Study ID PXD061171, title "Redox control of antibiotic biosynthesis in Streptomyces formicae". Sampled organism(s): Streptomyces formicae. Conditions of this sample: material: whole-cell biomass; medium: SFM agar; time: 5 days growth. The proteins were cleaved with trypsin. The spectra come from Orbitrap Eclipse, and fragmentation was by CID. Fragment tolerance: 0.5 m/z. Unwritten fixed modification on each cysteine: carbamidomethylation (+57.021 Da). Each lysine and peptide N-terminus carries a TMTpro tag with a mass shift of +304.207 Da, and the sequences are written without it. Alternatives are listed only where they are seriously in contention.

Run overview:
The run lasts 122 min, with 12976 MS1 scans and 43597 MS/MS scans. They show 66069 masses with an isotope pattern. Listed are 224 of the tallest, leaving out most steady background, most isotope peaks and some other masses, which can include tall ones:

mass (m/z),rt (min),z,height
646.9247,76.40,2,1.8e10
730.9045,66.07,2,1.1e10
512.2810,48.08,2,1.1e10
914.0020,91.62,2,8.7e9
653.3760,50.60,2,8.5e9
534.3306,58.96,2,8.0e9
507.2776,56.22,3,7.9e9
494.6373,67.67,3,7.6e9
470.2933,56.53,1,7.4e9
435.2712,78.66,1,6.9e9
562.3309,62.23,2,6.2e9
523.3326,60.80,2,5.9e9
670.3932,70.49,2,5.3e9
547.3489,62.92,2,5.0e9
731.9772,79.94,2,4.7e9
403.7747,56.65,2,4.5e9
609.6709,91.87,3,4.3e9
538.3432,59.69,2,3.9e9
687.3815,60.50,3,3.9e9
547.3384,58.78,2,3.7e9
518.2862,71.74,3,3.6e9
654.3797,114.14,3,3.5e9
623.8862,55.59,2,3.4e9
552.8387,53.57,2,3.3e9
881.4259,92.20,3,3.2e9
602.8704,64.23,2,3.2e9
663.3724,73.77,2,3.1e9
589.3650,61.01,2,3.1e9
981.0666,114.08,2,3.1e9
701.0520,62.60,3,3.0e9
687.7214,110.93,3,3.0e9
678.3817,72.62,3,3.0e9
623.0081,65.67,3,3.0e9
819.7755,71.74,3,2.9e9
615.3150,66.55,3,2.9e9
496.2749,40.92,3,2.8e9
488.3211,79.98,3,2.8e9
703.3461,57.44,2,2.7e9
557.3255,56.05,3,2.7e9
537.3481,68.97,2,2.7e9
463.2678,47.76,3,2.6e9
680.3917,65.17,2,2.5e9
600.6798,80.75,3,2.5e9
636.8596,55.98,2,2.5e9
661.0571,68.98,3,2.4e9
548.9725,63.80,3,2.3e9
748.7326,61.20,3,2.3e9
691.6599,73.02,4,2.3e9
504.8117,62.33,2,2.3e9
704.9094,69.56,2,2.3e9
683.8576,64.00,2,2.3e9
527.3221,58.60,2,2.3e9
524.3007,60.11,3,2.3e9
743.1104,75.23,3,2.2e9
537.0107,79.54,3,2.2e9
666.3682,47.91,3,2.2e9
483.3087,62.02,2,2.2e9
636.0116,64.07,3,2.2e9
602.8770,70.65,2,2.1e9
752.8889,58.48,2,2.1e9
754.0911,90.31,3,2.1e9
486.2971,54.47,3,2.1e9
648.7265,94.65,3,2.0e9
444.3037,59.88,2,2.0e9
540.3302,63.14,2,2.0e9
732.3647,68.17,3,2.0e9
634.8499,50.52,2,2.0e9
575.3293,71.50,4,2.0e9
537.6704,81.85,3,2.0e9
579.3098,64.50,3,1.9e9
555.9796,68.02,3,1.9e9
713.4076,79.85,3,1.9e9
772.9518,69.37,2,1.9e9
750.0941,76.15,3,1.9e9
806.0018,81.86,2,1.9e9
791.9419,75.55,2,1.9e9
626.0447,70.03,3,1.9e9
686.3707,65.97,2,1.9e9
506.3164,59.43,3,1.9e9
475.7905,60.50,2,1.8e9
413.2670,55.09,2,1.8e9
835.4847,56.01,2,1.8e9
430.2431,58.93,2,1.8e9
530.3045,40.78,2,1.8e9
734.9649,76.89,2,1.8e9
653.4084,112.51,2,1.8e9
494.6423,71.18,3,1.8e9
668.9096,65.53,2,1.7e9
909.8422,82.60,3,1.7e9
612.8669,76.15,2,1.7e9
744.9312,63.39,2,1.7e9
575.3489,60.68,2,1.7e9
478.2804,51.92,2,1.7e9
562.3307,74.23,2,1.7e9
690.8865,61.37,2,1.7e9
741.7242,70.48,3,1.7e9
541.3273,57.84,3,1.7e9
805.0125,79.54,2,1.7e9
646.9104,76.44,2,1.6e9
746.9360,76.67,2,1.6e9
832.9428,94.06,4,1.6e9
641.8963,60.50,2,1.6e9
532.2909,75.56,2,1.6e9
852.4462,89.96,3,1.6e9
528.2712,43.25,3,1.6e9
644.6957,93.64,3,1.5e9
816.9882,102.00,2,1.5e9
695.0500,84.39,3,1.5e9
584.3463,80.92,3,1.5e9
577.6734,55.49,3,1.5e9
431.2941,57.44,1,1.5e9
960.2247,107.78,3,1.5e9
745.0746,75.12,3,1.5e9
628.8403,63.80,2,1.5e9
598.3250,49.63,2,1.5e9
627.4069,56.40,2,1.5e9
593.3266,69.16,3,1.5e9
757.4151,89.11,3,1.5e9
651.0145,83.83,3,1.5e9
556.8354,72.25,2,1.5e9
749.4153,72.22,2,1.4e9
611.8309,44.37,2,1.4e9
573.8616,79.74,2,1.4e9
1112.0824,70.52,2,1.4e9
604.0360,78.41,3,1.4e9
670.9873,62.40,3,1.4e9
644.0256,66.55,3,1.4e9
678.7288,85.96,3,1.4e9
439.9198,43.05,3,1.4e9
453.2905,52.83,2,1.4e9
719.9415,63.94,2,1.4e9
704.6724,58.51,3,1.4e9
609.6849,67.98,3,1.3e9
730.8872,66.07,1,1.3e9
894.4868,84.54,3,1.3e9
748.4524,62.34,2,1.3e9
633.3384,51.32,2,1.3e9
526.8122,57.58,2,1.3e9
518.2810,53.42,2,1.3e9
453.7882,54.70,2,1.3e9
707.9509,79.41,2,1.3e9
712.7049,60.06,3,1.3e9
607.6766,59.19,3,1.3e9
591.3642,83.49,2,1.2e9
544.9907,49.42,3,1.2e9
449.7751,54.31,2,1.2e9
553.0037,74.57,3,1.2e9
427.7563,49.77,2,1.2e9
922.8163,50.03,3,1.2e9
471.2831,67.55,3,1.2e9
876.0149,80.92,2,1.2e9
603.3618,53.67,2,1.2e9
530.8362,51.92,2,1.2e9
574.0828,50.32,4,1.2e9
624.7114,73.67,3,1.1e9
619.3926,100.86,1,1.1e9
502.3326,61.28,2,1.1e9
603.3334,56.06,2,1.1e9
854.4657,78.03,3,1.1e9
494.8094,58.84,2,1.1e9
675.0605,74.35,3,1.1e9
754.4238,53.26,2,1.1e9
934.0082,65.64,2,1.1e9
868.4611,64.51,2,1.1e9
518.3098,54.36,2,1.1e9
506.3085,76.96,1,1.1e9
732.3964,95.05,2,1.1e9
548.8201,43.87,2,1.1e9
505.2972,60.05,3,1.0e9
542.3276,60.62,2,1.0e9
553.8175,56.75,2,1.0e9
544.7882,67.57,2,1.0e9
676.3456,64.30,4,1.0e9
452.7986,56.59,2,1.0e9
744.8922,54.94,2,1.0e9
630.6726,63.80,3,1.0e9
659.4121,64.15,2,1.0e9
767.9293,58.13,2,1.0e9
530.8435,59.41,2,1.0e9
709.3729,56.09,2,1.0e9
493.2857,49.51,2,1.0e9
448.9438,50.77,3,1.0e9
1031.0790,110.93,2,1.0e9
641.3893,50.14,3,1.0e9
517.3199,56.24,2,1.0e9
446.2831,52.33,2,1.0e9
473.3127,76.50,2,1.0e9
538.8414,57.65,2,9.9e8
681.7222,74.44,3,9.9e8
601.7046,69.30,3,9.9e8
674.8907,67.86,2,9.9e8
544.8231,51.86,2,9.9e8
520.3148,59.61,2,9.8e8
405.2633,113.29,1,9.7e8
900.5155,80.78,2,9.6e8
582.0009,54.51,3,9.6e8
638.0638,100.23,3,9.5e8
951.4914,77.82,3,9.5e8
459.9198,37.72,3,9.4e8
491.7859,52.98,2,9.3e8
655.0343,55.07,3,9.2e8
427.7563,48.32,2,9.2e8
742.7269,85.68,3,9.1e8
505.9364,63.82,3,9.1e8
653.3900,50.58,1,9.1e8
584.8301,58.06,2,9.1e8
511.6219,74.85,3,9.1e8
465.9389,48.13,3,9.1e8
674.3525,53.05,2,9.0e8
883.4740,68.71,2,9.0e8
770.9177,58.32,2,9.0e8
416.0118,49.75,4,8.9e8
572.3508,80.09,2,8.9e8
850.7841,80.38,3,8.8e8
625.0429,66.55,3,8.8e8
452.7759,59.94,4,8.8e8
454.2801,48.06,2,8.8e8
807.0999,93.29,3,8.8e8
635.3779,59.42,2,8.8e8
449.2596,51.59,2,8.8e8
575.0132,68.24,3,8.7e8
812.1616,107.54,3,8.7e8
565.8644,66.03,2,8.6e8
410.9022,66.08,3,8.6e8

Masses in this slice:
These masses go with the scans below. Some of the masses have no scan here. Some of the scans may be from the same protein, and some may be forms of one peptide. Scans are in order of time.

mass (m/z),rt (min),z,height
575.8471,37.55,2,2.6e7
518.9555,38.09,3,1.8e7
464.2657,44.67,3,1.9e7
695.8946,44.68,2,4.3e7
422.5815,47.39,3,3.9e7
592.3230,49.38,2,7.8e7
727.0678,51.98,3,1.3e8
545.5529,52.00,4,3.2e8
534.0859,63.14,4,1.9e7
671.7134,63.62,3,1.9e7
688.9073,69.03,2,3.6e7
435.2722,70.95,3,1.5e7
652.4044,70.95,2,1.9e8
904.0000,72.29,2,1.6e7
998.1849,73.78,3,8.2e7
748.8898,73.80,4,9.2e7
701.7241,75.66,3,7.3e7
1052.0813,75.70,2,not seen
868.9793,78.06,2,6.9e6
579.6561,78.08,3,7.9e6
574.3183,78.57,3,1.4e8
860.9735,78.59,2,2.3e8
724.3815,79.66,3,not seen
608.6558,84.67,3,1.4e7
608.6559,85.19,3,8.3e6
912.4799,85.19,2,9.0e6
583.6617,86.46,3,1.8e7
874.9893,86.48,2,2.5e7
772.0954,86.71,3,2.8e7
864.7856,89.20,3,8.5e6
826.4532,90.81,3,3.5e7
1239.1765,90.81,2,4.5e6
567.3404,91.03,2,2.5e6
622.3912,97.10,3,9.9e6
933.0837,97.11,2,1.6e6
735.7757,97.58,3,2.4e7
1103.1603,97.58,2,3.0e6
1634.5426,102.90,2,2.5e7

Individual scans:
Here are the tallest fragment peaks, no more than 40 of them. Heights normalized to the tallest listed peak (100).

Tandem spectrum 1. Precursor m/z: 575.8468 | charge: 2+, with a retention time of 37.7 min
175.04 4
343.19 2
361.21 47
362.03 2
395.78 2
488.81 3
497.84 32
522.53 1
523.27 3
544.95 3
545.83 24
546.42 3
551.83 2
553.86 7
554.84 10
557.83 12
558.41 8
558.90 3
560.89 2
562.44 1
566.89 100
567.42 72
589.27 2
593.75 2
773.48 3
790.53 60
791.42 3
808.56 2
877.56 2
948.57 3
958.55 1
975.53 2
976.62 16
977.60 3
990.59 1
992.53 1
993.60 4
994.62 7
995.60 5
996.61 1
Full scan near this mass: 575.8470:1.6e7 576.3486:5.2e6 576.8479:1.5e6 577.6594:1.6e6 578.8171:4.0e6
Peaks accounted for: 175.04 is y1, 361.21 is y3, 362.03 is y3 13C, 395.78 is b4 2+, 488.81 is b6 2+, 566.89 is prec-H2O 2+, 773.48 is b4-NH3, 790.53 is b4, 791.42 is b4 13C, 877.56 is b5, 948.57 is a6, 976.62 is b6, 977.60 is b6 13C
Peptide candidates:
1. TRIDSVR (fairly high)

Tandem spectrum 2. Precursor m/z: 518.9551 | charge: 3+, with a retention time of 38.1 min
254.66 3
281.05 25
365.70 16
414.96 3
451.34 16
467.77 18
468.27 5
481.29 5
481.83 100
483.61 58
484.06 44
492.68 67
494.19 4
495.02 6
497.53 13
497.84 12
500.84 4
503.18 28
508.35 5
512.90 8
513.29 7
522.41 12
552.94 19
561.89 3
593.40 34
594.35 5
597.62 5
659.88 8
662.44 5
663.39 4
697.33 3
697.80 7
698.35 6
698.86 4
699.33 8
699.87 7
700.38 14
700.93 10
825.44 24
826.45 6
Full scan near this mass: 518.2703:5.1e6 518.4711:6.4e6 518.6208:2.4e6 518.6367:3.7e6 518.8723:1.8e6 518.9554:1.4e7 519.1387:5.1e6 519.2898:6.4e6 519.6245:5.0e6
Peaks accounted for: 365.70 is y4 2+, 451.34 is y1, 481.83 is b6 2+, 522.41 is y2, 552.94 is b8 2+, 593.40 is y3, 594.35 is y3 13C, 662.44 is b4, 825.44 is b5, 826.45 is b5 13C
Peptide candidates:
1. ENGGYHAAK (high)

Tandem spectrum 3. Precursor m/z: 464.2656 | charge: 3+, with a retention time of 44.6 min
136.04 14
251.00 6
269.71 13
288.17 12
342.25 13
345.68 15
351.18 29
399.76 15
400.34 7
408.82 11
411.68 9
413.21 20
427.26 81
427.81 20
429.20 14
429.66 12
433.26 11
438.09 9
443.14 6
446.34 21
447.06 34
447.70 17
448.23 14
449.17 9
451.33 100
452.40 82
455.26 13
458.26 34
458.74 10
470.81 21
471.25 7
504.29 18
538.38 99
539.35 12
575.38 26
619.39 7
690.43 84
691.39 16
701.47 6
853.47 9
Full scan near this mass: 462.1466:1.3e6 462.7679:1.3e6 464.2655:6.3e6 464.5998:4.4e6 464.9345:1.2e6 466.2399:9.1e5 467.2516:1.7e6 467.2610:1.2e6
Peaks accounted for: 136.04 is imm Y, 269.71 is y2 2+, 345.68 is b4 2+, 399.76 is y4-H2O 2+, 408.82 is y4 2+, 427.26 is b5 2+, 433.26 is b1, 451.33 is y1, 458.26 is prec-H2O 3+, 470.81 is b6 2+ or y6-H2O 2+, 504.29 is b2, 538.38 is y2, 539.35 is y2 13C, 575.38 is b3, 690.43 is b4, 691.39 is b4 13C, 701.47 is y3, 853.47 is b5
Peptide candidates:
1. QAADYSK (high)

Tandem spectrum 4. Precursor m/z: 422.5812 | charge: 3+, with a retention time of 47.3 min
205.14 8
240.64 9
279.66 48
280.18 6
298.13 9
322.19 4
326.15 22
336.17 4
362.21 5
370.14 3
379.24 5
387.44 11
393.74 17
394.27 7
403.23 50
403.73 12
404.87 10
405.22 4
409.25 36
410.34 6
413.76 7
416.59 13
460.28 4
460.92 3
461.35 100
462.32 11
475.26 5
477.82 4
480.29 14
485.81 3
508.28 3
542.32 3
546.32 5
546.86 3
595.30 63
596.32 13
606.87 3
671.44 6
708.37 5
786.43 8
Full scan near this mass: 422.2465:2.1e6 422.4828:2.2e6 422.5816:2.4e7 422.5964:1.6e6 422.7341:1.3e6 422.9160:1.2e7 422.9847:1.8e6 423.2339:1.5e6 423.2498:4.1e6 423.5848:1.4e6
Peaks accounted for: 205.14 is y3 2+, 240.64 is y4 2+, 279.66 is b3 2+, 298.13 is y5 2+, 362.21 is b1, 393.74 is b5 2+, 403.23 is y7 2+, 409.25 is y3, 410.34 is y3 13C, 416.59 is prec-H2O 3+, 461.35 is b2, 462.32 is b2 13C, 477.82 is b7 2+, 480.29 is y4, 546.32 is b8 2+, 595.30 is y5, 596.32 is y5 13C, 671.44 is b4, 708.37 is y6, 786.43 is b5
Peptide candidates:
1. GVPIDAPHR (high)

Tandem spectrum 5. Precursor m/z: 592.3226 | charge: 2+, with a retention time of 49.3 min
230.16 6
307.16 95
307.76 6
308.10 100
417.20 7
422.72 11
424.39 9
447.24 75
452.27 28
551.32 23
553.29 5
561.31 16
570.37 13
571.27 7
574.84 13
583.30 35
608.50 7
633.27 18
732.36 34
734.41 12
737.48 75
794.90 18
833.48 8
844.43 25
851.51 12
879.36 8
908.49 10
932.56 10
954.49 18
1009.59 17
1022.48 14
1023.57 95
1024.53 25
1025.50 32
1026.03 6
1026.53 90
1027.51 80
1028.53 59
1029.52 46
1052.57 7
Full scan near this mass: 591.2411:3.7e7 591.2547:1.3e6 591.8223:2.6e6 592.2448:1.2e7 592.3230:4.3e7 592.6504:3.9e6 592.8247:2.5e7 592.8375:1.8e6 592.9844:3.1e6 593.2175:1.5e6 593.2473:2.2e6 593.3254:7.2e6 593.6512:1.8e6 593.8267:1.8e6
Peaks accounted for: 424.39 is a1, 447.24 is y5, 452.27 is b1, 551.32 is b2, 583.30 is prec-H2O 2+, 608.50 is b3, 633.27 is y7, 732.36 is y8, 737.48 is b4, 833.48 is b6-H2O, 851.51 is b6, 908.49 is b7, 1009.59 is b8
Peptide candidates:
1. FVGEGGGTR (high)

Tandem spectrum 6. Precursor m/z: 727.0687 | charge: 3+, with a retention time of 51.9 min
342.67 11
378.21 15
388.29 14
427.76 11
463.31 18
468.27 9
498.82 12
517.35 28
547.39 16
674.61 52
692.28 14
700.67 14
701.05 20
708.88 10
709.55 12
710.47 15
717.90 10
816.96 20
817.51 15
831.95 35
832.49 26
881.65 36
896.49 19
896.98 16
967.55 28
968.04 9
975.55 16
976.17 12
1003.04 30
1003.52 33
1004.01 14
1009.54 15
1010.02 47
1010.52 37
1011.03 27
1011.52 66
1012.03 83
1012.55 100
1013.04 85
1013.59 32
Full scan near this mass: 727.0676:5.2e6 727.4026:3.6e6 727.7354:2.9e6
Peaks accounted for: 342.67 is b3 2+, 378.21 is b4 2+, 388.29 is y4, 427.76 is b5 2+, 463.31 is b6 2+, 498.82 is b7 2+, 517.35 is y5, 547.39 is b2, 816.96 is y16 2+, 831.95 is b13 2+, 881.65 is y17 2+, 896.49 is b14 2+, 967.55 is b16 2+, 1003.52 is b17 2+
Peptide candidates:
1. IEHAVAAAQPVRDEAAAR (high)

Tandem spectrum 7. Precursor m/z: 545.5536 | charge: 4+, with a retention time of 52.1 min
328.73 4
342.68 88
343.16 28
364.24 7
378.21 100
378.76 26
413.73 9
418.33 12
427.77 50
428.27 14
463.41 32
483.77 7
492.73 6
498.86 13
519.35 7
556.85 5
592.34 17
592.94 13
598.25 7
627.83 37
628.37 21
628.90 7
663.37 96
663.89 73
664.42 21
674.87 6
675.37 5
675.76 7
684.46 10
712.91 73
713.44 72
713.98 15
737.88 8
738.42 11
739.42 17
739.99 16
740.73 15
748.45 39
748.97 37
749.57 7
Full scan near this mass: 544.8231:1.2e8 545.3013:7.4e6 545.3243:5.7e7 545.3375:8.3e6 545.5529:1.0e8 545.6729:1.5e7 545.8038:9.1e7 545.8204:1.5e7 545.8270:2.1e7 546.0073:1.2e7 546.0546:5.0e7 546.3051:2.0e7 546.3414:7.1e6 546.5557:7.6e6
Same neutral mass as scan 6, in a different charge state and at about the same time. The peaks in common include scan 6's b3 2+, b4 2+, b5 2+, b6 2+ and b7 2+.
Peaks accounted for: 342.68 is b3 2+, 378.21 is b4 2+, 418.33 is b1, 427.77 is b5 2+, 463.41 is b6 2+, 483.77 is y9-H2O 2+, 492.73 is y9 2+, 498.86 is b7 2+, 519.35 is a2, 556.85 is y10 2+, 592.34 is y11 2+, 627.83 is y12 2+, 663.37 is y13 2+, 684.46 is b3, 712.91 is y14 2+, 748.45 is y15 2+
Peptide candidates:
1. IEHAVAAAQPVRDEAAAR (fairly high)

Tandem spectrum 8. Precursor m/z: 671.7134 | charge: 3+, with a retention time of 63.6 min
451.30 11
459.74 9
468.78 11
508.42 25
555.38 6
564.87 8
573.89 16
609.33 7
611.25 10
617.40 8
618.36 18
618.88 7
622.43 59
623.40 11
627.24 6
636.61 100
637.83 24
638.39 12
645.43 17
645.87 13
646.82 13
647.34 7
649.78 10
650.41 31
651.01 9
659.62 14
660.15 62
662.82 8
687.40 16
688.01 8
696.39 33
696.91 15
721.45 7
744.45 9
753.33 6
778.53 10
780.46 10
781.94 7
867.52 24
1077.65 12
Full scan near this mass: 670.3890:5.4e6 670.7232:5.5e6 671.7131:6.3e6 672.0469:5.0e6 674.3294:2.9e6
Peaks accounted for: 451.30 is y1, 468.78 is y7 2+, 508.42 is y2, 555.38 is b2, 564.87 is y9-H2O 2+, 573.89 is y9 2+, 609.33 is b9-H2O 2+, 617.40 is y10 2+, 618.36 is b9 2+, 622.43 is y3, 623.40 is y3 13C, 687.40 is b11-H2O 2+, 696.39 is b11 2+, 721.45 is y4, 744.45 is b12-H2O 2+, 753.33 is b12 2+, 778.53 is y5, 780.46 is b4, 781.94 is b13 2+, 867.52 is b5, 1077.65 is b7
Peptide candidates:
1. YSPQSPLGTGVNGK (high)

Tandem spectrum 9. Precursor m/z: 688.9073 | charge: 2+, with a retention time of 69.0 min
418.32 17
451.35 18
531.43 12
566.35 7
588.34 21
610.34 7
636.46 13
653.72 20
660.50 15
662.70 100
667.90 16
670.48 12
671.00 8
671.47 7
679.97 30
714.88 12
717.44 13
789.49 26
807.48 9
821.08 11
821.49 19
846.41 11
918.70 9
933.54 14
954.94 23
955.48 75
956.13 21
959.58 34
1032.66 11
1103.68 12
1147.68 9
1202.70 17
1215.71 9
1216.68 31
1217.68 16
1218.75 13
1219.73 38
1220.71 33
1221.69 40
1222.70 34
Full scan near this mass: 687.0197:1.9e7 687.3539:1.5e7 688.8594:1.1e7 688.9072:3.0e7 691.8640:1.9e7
Peaks accounted for: 418.32 is b1, 531.43 is b2, 588.34 is y6, 660.50 is b3, 679.97 is prec-H2O 2+, 717.44 is y7, 789.49 is b4, 846.41 is y8, 933.54 is b6, 959.58 is y9, 1032.66 is b7, 1103.68 is b8, 1202.70 is b9
Peptide candidates:
1. LLEESGVAVR (high)

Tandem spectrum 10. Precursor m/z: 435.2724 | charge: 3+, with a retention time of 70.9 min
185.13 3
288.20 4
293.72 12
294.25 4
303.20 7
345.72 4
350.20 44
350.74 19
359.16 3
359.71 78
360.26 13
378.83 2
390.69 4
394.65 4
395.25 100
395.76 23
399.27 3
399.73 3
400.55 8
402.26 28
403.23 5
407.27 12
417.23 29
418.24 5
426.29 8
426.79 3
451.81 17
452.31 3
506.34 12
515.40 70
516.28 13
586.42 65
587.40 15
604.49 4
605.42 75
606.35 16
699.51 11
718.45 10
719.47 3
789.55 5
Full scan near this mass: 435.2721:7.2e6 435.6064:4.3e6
Peaks accounted for: 288.20 is y2, 293.72 is y5 2+, 350.20 is y6 2+, 359.71 is b5 2+, 395.25 is b6 2+, 399.73 is y7 2+, 402.26 is y3, 403.23 is y3 13C, 451.81 is b7 2+, 506.34 is b3, 515.40 is y4, 516.28 is y4 13C, 586.42 is y5, 605.42 is b4, 606.35 is b4 13C, 699.51 is y6, 718.45 is b5, 719.47 is b5 13C, 789.55 is b6
Peptide candidates:
1. SGGVIAINLR (high)

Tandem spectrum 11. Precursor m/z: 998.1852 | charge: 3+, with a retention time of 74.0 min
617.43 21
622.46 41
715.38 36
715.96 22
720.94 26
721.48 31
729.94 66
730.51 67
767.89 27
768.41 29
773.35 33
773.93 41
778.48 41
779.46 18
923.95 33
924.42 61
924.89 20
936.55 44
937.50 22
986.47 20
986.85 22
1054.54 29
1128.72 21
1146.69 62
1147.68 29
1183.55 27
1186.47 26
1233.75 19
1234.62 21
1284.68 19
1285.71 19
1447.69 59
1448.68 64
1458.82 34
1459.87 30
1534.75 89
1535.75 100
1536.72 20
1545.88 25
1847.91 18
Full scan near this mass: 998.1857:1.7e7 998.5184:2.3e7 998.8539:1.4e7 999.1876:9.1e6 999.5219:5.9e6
Against scan 8, the neutral mass is about 979.42 Da heavier. Shared peaks include that scan's y3, y4, y5 and y10 2+. Moved by the same mass, divided by the ion's charge: scan 8's b2 to 1534.75 (b11 here), b11 2+ to 1186.47 (b20 2+ here).
Peaks accounted for: 617.43 is y10 2+, 622.46 is y3, 720.94 is y12-H2O 2+, 721.48 is y4, 729.94 is y12 2+, 767.89 is b11 2+, 773.93 is y13 2+, 778.48 is y5, 779.46 is y5 13C, 924.42 is b14 2+, 936.55 is y7, 937.50 is y7 13C, 1054.54 is b7, 1128.72 is y9-H2O, 1146.69 is y9, 1147.68 is y9 13C, 1183.55 is b8, 1186.47 is b20 2+, 1233.75 is y10, 1284.68 is b9, 1285.71 is b9 13C, 1447.69 is b10, 1448.68 is b10 13C, 1458.82 is y12, 1459.87 is y12 13C, 1534.75 is b11, 1535.75 is b11 13C, 1545.88 is y13
Peptide candidates:
1. EYASADIETYSPQSPLGTGVNGK (high)

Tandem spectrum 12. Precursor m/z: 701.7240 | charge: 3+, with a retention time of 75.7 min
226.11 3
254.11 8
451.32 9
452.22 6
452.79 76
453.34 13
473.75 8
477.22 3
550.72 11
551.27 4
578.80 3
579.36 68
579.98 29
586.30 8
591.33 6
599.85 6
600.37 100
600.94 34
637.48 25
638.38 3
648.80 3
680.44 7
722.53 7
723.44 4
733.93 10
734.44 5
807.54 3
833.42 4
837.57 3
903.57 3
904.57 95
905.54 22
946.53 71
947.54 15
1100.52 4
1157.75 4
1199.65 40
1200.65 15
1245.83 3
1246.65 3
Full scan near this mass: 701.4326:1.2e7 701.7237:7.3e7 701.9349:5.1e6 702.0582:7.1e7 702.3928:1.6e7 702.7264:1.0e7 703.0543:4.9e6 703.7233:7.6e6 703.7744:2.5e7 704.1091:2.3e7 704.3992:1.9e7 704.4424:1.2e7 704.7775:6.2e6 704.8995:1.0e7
Peaks accounted for: 226.11 is y1 2+, 451.32 is y1, 452.79 is y6 2+, 473.75 is b7 2+, 477.22 is b2, 550.72 is b9 2+, 579.36 is y9 2+, 591.33 is b10-H2O 2+, 600.37 is b10 2+, 637.48 is y3, 638.38 is y3 13C, 648.80 is b11 2+, 733.93 is b13 2+, 807.54 is y5, 833.42 is b6, 904.57 is y6, 905.54 is y6 13C, 946.53 is b7, 947.54 is b7 13C, 1100.52 is b9, 1157.75 is y9, 1199.65 is b10, 1200.65 is b10 13C
Peptide candidates:
1. GDPSDGLPGVPGIGEK (high)

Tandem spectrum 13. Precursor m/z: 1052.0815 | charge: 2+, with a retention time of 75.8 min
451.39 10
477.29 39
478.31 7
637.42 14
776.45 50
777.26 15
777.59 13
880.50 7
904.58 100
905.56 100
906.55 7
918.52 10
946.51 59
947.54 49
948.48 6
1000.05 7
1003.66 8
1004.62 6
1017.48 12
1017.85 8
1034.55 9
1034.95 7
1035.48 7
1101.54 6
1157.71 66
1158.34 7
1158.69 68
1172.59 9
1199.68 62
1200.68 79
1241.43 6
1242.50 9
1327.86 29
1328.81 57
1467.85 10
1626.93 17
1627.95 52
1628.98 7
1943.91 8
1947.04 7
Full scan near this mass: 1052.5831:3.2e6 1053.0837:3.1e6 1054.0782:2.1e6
Same neutral mass as scan 12, at another charge and at about the same time. Shared peaks include that scan's b2, b7, b10, y1, y3, y6 and y9.
Peaks accounted for: 451.39 is y1, 477.29 is b2, 478.31 is b2 13C, 637.42 is y3, 776.45 is b5, 777.26 is b5 13C, 904.58 is y6, 918.52 is a7, 946.51 is b7, 1003.66 is y7, 1004.62 is y7 13C, 1157.71 is y9, 1199.68 is b10, 1327.86 is y11, 1626.93 is y14
Peptide candidates:
1. GDPSDGLPGVPGIGEK (fairly high)

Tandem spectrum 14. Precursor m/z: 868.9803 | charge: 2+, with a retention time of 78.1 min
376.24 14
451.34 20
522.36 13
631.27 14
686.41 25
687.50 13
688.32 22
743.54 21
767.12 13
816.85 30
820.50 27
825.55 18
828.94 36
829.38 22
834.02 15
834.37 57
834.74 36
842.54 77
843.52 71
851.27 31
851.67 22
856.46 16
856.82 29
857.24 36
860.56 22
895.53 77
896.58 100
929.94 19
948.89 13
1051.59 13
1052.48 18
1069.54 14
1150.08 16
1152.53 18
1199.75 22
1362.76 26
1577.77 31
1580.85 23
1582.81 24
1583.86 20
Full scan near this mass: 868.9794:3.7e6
Peaks accounted for: 376.24 is b1, 451.34 is y1, 522.36 is b2-NH3, 686.41 is b3, 687.50 is b3 13C, 743.54 is b4, 842.54 is b5, 895.53 is y5, 1051.59 is y7
Peptide candidates:
1. AYFGVPESMK (high)

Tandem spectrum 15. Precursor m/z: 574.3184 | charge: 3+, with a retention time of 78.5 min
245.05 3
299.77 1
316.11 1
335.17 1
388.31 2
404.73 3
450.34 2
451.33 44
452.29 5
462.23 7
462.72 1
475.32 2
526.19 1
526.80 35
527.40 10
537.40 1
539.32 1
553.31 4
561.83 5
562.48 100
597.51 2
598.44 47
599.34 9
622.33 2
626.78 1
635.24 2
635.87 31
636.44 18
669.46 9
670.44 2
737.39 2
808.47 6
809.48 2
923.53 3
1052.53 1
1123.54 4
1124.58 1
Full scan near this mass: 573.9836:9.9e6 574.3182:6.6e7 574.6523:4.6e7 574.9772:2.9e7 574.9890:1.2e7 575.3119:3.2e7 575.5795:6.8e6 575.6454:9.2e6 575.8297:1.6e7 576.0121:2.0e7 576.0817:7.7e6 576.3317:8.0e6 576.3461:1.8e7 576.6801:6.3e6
Peaks accounted for: 404.73 is b5 2+, 451.33 is y1, 452.29 is y1 13C, 462.23 is b6 2+, 475.32 is b2, 526.80 is b7 2+, 553.31 is b8-H2O 2+, 562.48 is b8 2+, 598.44 is y2, 599.34 is y2 13C, 635.87 is b9 2+, 669.46 is y3, 670.44 is y3 13C, 737.39 is b4, 808.47 is b5, 809.48 is b5 13C, 923.53 is b6, 1052.53 is b7, 1123.54 is b8, 1124.58 is b8 13C
Peptide candidates:
1. AVFDADEAFK (high)

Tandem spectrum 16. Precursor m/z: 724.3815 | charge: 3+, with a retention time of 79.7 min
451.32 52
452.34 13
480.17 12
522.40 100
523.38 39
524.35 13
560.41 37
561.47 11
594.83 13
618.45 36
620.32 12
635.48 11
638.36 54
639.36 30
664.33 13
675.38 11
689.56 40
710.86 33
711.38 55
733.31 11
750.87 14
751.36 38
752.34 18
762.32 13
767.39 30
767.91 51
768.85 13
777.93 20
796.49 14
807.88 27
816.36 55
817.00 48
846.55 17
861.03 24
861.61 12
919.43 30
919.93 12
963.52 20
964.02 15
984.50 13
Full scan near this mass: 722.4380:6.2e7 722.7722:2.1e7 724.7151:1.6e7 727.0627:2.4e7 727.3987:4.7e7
Peaks accounted for: 480.17 is y4, 560.41 is b3, 561.47 is b3 13C, 594.83 is b9-H2O 2+, 620.32 is y6-H2O, 638.36 is y6, 639.36 is y6 13C, 710.86 is b11 2+, 751.36 is y7, 752.34 is y7 13C, 767.39 is b12 2+, 846.55 is b14 2+, 963.52 is b16 2+
Peptide candidates:
1. VGVPAYEADDVIGTYAAR (low)

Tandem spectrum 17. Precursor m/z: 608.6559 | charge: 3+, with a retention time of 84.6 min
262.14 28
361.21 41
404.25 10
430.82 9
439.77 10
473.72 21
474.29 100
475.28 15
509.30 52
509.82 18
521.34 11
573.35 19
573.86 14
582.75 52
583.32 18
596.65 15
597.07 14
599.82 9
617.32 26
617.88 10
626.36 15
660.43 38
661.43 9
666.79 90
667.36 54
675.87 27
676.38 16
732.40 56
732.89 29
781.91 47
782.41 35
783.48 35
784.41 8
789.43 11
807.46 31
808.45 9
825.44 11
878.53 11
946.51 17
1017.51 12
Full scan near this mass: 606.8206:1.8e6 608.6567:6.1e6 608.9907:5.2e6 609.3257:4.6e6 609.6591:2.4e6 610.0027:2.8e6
Peaks accounted for: 262.14 is y2, 361.21 is y3, 404.25 is y7 2+, 430.82 is y8-H2O 2+, 439.77 is y8 2+, 474.29 is y4, 475.28 is y4 13C, 509.30 is b6 2+, 521.34 is y9 2+, 573.35 is y5, 573.86 is b7-H2O 2+, 582.75 is b7 2+, 617.32 is b8-H2O 2+, 626.36 is b8 2+ or y11-H2O 2+, 660.43 is y6, 661.43 is y6 13C, 666.79 is b9-H2O 2+, 675.87 is b9 2+, 732.40 is b10 2+, 781.91 is b11 2+, 789.43 is y7-H2O, 807.46 is y7, 808.45 is y7 13C, 825.44 is b12 2+, 878.53 is y8, 946.51 is b5, 1017.51 is b6
Peptide candidates:
1. SYLDYAM(+15.99)SVIVSR (high)

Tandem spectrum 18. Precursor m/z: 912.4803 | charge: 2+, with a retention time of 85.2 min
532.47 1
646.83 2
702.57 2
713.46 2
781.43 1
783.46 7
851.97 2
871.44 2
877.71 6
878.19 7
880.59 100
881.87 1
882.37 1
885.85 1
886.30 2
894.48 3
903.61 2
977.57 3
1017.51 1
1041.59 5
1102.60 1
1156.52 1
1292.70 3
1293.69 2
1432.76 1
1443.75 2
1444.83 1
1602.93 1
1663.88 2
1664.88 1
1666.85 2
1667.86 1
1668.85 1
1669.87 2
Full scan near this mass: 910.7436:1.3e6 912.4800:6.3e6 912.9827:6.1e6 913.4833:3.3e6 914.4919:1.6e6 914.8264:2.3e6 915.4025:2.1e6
Peaks accounted for: 783.46 is b4, 1041.59 is y9
Peptide candidates:
1. SYLDYAM(+15.99)SVIVSR (fairly high)

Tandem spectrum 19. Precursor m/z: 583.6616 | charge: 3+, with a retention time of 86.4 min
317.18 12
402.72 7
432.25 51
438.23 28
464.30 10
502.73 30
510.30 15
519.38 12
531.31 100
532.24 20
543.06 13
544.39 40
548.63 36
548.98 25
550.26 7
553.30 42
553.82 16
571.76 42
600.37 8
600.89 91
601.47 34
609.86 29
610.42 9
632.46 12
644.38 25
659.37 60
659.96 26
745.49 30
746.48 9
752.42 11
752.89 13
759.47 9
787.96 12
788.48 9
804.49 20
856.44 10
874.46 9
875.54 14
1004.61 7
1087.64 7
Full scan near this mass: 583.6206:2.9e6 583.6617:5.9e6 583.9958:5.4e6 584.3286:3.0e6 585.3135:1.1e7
Peaks accounted for: 317.18 is y3, 402.72 is b5 2+, 432.25 is y4, 438.23 is y8 2+ or b6 2+, 464.30 is y9-H2O 2+, 502.73 is b7 2+, 519.38 is b2, 531.31 is y5, 532.24 is y5 13C, 544.39 is b8-H2O 2+, 550.26 is y11-H2O 2+, 553.30 is b8 2+, 600.89 is b9-H2O 2+, 609.86 is b9 2+, 632.46 is b3, 644.38 is y6, 659.37 is b10 2+, 745.49 is y7, 746.48 is y7 13C, 752.89 is b12 2+, 787.96 is b13 2+, 804.49 is b5, 856.44 is y8-H2O, 874.46 is y8, 875.54 is b6, 1004.61 is b7, 1087.64 is b8-H2O
Peptide candidates:
1. LTIGDAETLVDAAR (high)

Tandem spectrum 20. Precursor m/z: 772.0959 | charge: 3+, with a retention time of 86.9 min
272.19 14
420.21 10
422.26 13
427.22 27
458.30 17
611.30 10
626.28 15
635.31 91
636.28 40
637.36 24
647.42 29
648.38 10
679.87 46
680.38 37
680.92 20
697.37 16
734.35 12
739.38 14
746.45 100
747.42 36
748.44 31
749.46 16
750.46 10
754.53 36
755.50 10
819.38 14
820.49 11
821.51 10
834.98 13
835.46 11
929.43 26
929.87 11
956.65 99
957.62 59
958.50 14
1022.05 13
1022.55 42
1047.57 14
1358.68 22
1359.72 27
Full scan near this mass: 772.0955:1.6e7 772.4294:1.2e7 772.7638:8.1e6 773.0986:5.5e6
Peaks accounted for: 272.19 is y2, 422.26 is b6 2+, 635.31 is y5, 636.28 is y5 13C, 647.42 is b4, 648.38 is b4 13C, 679.87 is y12 2+, 739.38 is b12-H2O 2+, 746.45 is b5, 747.42 is b5 13C, 819.38 is y7, 1022.55 is b17 2+, 1047.57 is y9, 1358.68 is y12
Peptide candidates:
1. VAGDVPLPDVDLALPHEPR (high)

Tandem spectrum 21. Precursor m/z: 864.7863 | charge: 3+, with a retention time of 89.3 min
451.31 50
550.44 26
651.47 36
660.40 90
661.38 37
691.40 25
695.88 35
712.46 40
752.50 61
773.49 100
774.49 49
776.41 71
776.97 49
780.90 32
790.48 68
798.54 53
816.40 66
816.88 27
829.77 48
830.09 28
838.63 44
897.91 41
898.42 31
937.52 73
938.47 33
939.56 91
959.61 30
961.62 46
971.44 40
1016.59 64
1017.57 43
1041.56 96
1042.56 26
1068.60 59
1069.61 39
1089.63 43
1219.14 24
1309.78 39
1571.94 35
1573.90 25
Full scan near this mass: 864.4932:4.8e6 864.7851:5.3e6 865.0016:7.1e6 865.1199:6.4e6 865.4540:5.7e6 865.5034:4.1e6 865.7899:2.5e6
Peaks accounted for: 451.31 is y1, 550.44 is y2, 651.47 is y3, 695.88 is b10 2+, 752.50 is b11 2+, 776.41 is y11 2+, 780.90 is b12 2+, 798.54 is y4, 816.40 is b13 2+, 897.91 is b14 2+, 961.62 is y5, 971.44 is b15 2+, 1041.56 is b7, 1042.56 is b7 13C, 1089.63 is y7
Peptide candidates:
1. ACGFDSVPHDLGAYFTVK (high)

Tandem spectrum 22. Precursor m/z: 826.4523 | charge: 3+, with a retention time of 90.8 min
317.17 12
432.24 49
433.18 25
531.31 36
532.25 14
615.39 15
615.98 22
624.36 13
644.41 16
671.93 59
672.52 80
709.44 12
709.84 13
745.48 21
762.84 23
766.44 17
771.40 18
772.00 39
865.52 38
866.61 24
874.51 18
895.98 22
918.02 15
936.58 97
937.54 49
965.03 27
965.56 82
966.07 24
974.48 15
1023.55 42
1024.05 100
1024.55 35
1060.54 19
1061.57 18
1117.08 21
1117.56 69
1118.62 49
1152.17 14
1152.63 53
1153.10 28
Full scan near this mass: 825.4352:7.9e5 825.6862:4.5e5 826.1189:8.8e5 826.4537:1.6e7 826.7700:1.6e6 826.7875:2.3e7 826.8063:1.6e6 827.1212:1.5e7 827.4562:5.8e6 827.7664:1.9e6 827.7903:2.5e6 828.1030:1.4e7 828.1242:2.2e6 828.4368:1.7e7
Against scan 19, the neutral mass is about 728.37 Da heavier. Shared peaks include that scan's y3, y4, y5, y6, y7 and y8. Moved by the same mass, divided by the ion's charge: scan 19's b9 2+ to 974.48 (b17 2+ here), b10 2+ to 1024.05 (b18 2+ here), b12 2+ to 1117.08 (b20 2+ here), b13 2+ to 1152.17 (b21 2+ here).
Peaks accounted for: 317.17 is y3, 432.24 is y4, 531.31 is y5, 532.25 is y5 13C, 615.98 is y12 2+, 624.36 is b10 2+, 644.41 is y6, 671.93 is b11-H2O 2+, 709.84 is b12 2+, 745.48 is y7, 766.44 is b5, 771.40 is y15 2+, 865.52 is b6, 866.61 is b6 13C, 874.51 is y8, 936.58 is b7, 937.54 is b7 13C, 965.03 is b17-H2O 2+, 974.48 is b17 2+, 1024.05 is b18 2+, 1060.54 is y10, 1117.08 is b20 2+, 1117.56 is y11, 1118.62 is y11 13C, 1152.17 is b21 2+
Peptide candidates:
1. STTTAVAPLTIGDAETLVDAAR (high)

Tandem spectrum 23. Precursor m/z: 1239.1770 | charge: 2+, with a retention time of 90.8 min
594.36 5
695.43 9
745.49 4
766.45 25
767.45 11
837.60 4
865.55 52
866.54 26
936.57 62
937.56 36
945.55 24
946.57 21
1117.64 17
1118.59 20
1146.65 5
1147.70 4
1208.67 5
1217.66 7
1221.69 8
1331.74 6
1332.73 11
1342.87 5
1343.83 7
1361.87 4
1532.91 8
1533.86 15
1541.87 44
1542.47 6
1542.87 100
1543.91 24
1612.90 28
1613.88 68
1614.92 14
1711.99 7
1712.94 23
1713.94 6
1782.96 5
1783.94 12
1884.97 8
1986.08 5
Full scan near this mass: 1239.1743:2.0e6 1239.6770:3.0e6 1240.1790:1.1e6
Same neutral mass as scan 22, in a different charge state and at about the same time. Shared peaks include scan 22's b5, b6, b7, y7 and y11.
Peaks accounted for: 594.36 is b3, 695.43 is b4, 745.49 is y7, 766.45 is b5, 767.45 is b5 13C, 837.60 is a6, 865.55 is b6, 866.54 is b6 13C, 936.57 is b7, 937.56 is b7 13C, 945.55 is y9, 1117.64 is y11, 1118.59 is a9, 1146.65 is b9, 1147.70 is b9 13C, 1331.74 is y13, 1342.87 is b11-H2O, 1343.83 is b11-NH3, 1532.91 is b13, 1541.87 is y15, 1612.90 is y16, 1711.99 is y17, 1782.96 is y18
Peptide candidates:
1. STTTAVAPLTIGDAETLVDAAR (fairly high)

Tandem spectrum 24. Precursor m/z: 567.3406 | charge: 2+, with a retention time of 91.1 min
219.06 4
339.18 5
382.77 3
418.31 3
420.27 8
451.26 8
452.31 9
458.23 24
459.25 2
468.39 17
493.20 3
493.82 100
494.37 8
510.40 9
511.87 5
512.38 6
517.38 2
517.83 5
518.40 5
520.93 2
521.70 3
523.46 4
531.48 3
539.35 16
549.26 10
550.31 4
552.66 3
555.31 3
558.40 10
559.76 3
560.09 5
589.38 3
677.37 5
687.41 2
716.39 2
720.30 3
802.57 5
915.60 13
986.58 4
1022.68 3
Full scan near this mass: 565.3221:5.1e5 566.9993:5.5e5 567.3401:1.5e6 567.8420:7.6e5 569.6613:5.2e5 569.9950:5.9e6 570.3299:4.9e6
Peaks accounted for: 219.06 is y2, 418.31 is b1, 517.38 is b2, 558.40 is prec-H2O 2+, 687.41 is b4, 716.39 is y7, 802.57 is b5, 915.60 is b6, 986.58 is b7
Peptide candidates:
1. LVGLDLAE (fairly high)

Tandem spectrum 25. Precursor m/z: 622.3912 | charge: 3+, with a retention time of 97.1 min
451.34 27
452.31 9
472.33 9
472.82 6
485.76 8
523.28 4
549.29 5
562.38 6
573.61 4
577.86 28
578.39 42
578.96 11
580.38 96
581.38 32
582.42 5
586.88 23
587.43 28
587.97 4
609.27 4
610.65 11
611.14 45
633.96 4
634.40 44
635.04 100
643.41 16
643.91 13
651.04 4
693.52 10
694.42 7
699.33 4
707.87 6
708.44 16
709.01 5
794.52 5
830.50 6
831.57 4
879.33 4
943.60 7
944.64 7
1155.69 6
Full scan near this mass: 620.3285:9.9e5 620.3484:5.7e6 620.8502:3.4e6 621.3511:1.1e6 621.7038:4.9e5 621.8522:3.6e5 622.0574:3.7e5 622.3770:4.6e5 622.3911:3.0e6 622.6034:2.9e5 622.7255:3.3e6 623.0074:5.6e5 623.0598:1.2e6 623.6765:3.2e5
Peaks accounted for: 451.34 is y1, 452.31 is y1 13C, 472.33 is b6 2+, 562.38 is y2-H2O, 577.86 is b8-H2O 2+, 580.38 is y2, 581.38 is y2 13C, 586.88 is b8 2+, 611.14 is y8 2+, 634.40 is b9-H2O 2+, 643.41 is b9 2+, 693.52 is y3, 707.87 is b10 2+, 794.52 is y4, 830.50 is b5, 943.60 is b6, 1155.69 is b8-NH3
Peptide candidates:
1. LILADLQTIEK (high)

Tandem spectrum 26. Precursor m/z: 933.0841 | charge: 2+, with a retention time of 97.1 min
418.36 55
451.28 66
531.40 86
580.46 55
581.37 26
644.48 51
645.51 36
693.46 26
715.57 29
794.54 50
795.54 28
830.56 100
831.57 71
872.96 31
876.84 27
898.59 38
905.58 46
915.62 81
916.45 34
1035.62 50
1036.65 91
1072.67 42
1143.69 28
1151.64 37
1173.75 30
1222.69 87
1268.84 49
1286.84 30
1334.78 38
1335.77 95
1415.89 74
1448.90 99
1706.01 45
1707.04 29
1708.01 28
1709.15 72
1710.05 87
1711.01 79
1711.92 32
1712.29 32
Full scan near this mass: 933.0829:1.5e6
Same neutral mass as scan 25, in a different charge state and at about the same time. Shared peaks include that scan's b5, y1, y2, y3 and y4.
Peaks accounted for: 418.36 is b1, 451.28 is y1, 531.40 is b2, 580.46 is y2, 581.37 is y2 13C, 644.48 is b3, 693.46 is y3, 715.57 is b4, 794.54 is y4, 795.54 is y4 13C, 830.56 is b5, 1035.62 is y6, 1268.84 is b9-NH3, 1334.78 is y9
Peptide candidates:
1. LILADLQTIEK (high)

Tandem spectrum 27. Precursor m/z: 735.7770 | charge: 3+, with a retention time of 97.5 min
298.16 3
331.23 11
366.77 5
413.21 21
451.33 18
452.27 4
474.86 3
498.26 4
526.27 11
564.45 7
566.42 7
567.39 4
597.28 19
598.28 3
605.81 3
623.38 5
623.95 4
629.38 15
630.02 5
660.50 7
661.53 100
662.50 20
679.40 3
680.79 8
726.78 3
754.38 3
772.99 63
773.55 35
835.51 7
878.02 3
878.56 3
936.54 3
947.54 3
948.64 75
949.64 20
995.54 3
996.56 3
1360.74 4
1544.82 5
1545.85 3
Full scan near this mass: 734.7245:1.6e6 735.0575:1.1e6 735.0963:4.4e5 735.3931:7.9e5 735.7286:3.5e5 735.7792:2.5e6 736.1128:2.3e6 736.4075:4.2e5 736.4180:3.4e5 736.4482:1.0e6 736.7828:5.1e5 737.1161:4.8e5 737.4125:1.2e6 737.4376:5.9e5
Peaks accounted for: 331.23 is y3 2+, 366.77 is y4 2+, 451.33 is y1, 452.27 is y1 13C, 564.45 is y2, 623.38 is b10 2+, 629.38 is y9 2+, 661.53 is y3, 662.50 is y3 13C, 680.79 is b11 2+, 772.99 is b13 2+, 835.51 is b6, 878.02 is b15 2+, 948.64 is b7, 949.64 is b7 13C, 1360.74 is b11, 1544.82 is b13, 1545.85 is b13 13C
Peptide candidates:
1. VFGGGIIPEADIAPLK (fairly high)

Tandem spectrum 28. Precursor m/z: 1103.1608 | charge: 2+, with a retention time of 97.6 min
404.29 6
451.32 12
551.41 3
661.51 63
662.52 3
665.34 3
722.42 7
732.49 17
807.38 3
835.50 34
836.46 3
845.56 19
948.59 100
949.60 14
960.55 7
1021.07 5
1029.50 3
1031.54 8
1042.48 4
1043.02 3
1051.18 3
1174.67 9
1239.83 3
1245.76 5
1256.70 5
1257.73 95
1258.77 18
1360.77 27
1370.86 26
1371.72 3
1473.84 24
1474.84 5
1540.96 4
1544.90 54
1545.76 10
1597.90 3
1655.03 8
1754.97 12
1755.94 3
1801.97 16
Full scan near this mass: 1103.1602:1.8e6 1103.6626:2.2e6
Same neutral mass as scan 27, in a different charge state and at about the same time. Shared peaks include that scan's b6, b7, b11, b13, y1 and y3.
Peaks accounted for: 404.29 is b1, 451.32 is y1, 551.41 is b2, 661.51 is y3, 662.52 is y3 13C, 665.34 is b4, 722.42 is b5, 732.49 is y4, 807.38 is a6, 835.50 is b6, 836.46 is b6 13C, 845.56 is y5, 948.59 is b7, 949.60 is b7 13C, 960.55 is y6, 1031.54 is y7, 1174.67 is b9, 1239.83 is y9-H2O, 1245.76 is b10, 1257.73 is y9, 1258.77 is y9 13C, 1360.77 is b11, 1370.86 is y10, 1371.72 is y10 13C, 1473.84 is b12, 1474.84 is b12 13C, 1540.96 is y12, 1544.90 is b13, 1545.76 is b13 13C, 1597.90 is y13, 1655.03 is y14, 1754.97 is b15, 1755.94 is b15 13C, 1801.97 is y15
Peptide candidates:
1. VFGGGIIPEADIAPLK (high)

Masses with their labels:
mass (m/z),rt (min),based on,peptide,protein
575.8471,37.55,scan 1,TRIDSVR,Cys-tRNA(Pro) deacylase YbaK (A0A291QC71)
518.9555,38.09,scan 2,ENGGYHAAK,greA
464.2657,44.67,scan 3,QAADYSK,Cys-tRNA(Pro) deacylase YbaK (A0A291QC71)
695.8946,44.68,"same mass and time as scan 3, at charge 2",QAADYSK,Cys-tRNA(Pro) deacylase YbaK (A0A291QC71)
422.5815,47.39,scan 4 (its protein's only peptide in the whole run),GVPIDAPHR,Mannose-6-phosphate isomerase (A0A291Q9G4) (rests on one peptide)
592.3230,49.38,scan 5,FVGEGGGTR,Putative membrane protein (A0A291QJW4)
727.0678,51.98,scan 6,IEHAVAAAQPVRDEAAAR,Cys-tRNA(Pro) deacylase YbaK (A0A291QC71)
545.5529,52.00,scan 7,IEHAVAAAQPVRDEAAAR,Cys-tRNA(Pro) deacylase YbaK (A0A291QC71)
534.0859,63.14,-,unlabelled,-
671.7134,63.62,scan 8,YSPQSPLGTGVNGK,greA
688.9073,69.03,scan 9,LLEESGVAVR,argS
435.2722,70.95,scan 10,SGGVIAINLR,gyrA
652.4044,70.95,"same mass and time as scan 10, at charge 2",SGGVIAINLR,gyrA
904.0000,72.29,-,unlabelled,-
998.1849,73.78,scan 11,EYASADIETYSPQSPLGTGVNGK,greA
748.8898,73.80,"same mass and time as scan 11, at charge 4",EYASADIETYSPQSPLGTGVNGK,greA
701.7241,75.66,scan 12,GDPSDGLPGVPGIGEK,5'-3' exonuclease (A0A291Q3U6)
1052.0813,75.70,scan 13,GDPSDGLPGVPGIGEK,5'-3' exonuclease (A0A291Q3U6)
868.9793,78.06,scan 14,AYFGVPESMK,5'-3' exonuclease (A0A291Q3U6)
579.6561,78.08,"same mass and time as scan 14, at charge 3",AYFGVPESMK,5'-3' exonuclease (A0A291Q3U6)
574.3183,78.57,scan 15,AVFDADEAFK,argS
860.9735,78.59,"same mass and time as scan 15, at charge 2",AVFDADEAFK,argS
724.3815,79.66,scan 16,VGVPAYEADDVIGTYAAR (uncertain),"5'-3' exonuclease (A0A291Q3U6), if the peptide is right"
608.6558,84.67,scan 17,SYLDYAM(+15.99)SVIVSR,gyrA
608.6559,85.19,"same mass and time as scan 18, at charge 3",SYLDYAM(+15.99)SVIVSR,gyrA
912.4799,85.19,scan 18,SYLDYAM(+15.99)SVIVSR,gyrA
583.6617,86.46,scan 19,LTIGDAETLVDAAR,PduO (A0A291QC52)
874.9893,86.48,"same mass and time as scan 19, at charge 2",LTIGDAETLVDAAR,PduO (A0A291QC52)
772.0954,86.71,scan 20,VAGDVPLPDVDLALPHEPR,5'-3' exonuclease (A0A291Q3U6)
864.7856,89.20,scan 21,ACGFDSVPHDLGAYFTVK,Putative membrane protein (A0A291QJW4)
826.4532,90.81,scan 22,STTTAVAPLTIGDAETLVDAAR,PduO (A0A291QC52)
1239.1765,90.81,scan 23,STTTAVAPLTIGDAETLVDAAR,PduO (A0A291QC52)
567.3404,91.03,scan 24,LVGLDLAE,Uncharacterized protein (A0A291QIG5)
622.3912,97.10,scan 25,LILADLQTIEK,ychF
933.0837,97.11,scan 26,LILADLQTIEK,ychF
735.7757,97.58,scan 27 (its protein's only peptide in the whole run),VFGGGIIPEADIAPLK,"Putative isobutyryl-CoA mutase, chain B (A0A291QDY2) (rests on one peptide)"
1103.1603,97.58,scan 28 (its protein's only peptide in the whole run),VFGGGIIPEADIAPLK,"Putative isobutyryl-CoA mutase, chain B (A0A291QDY2) (rests on one peptide)"
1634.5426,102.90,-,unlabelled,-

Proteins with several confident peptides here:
- Scans 1, 3, 6 and 7: 3 peptides of Cys-tRNA(Pro) deacylase YbaK (KY5_4088c, A0A291QC71). These scans cover residues 2-8, 98-104 and 107-124 of its 232 residues.
- Scans 2, 8 and 11: 3 peptides of Transcription elongation factor GreA (greA, A0A291QE87). These scans cover residues 49-57 and 115-137 of its 165 residues.
- Scans 5 and 21: 2 peptides of Putative membrane protein (KY5_7092c, A0A291QJW4). These scans cover residues 148-165 and 325-333 of its 401 residues.
- Scans 9 and 15: 2 peptides of Arginine--tRNA ligase (argS, A0A291QCZ5). These scans cover residues 208-217 and 281-290 of its 587 residues.
- Scans 10, 17 and 18: 2 peptides of DNA gyrase subunit A (gyrA, A0ABY3WC00). These scans cover residues 33-45 and 650-659 of its 874 residues.
- Scans 12, 13, 14 and 20: 3 peptides of 5'-3' exonuclease (KY5_1422, A0A291Q3U6). These scans cover residues 12-21, 191-206 and 256-274 of its 301 residues. Scan 16 may belong here too.
- Scans 19, 22 and 23: 2 peptides of PduO (KY5_4025c, A0A291QC52). These scans cover residues 2-23 of its 140 residues.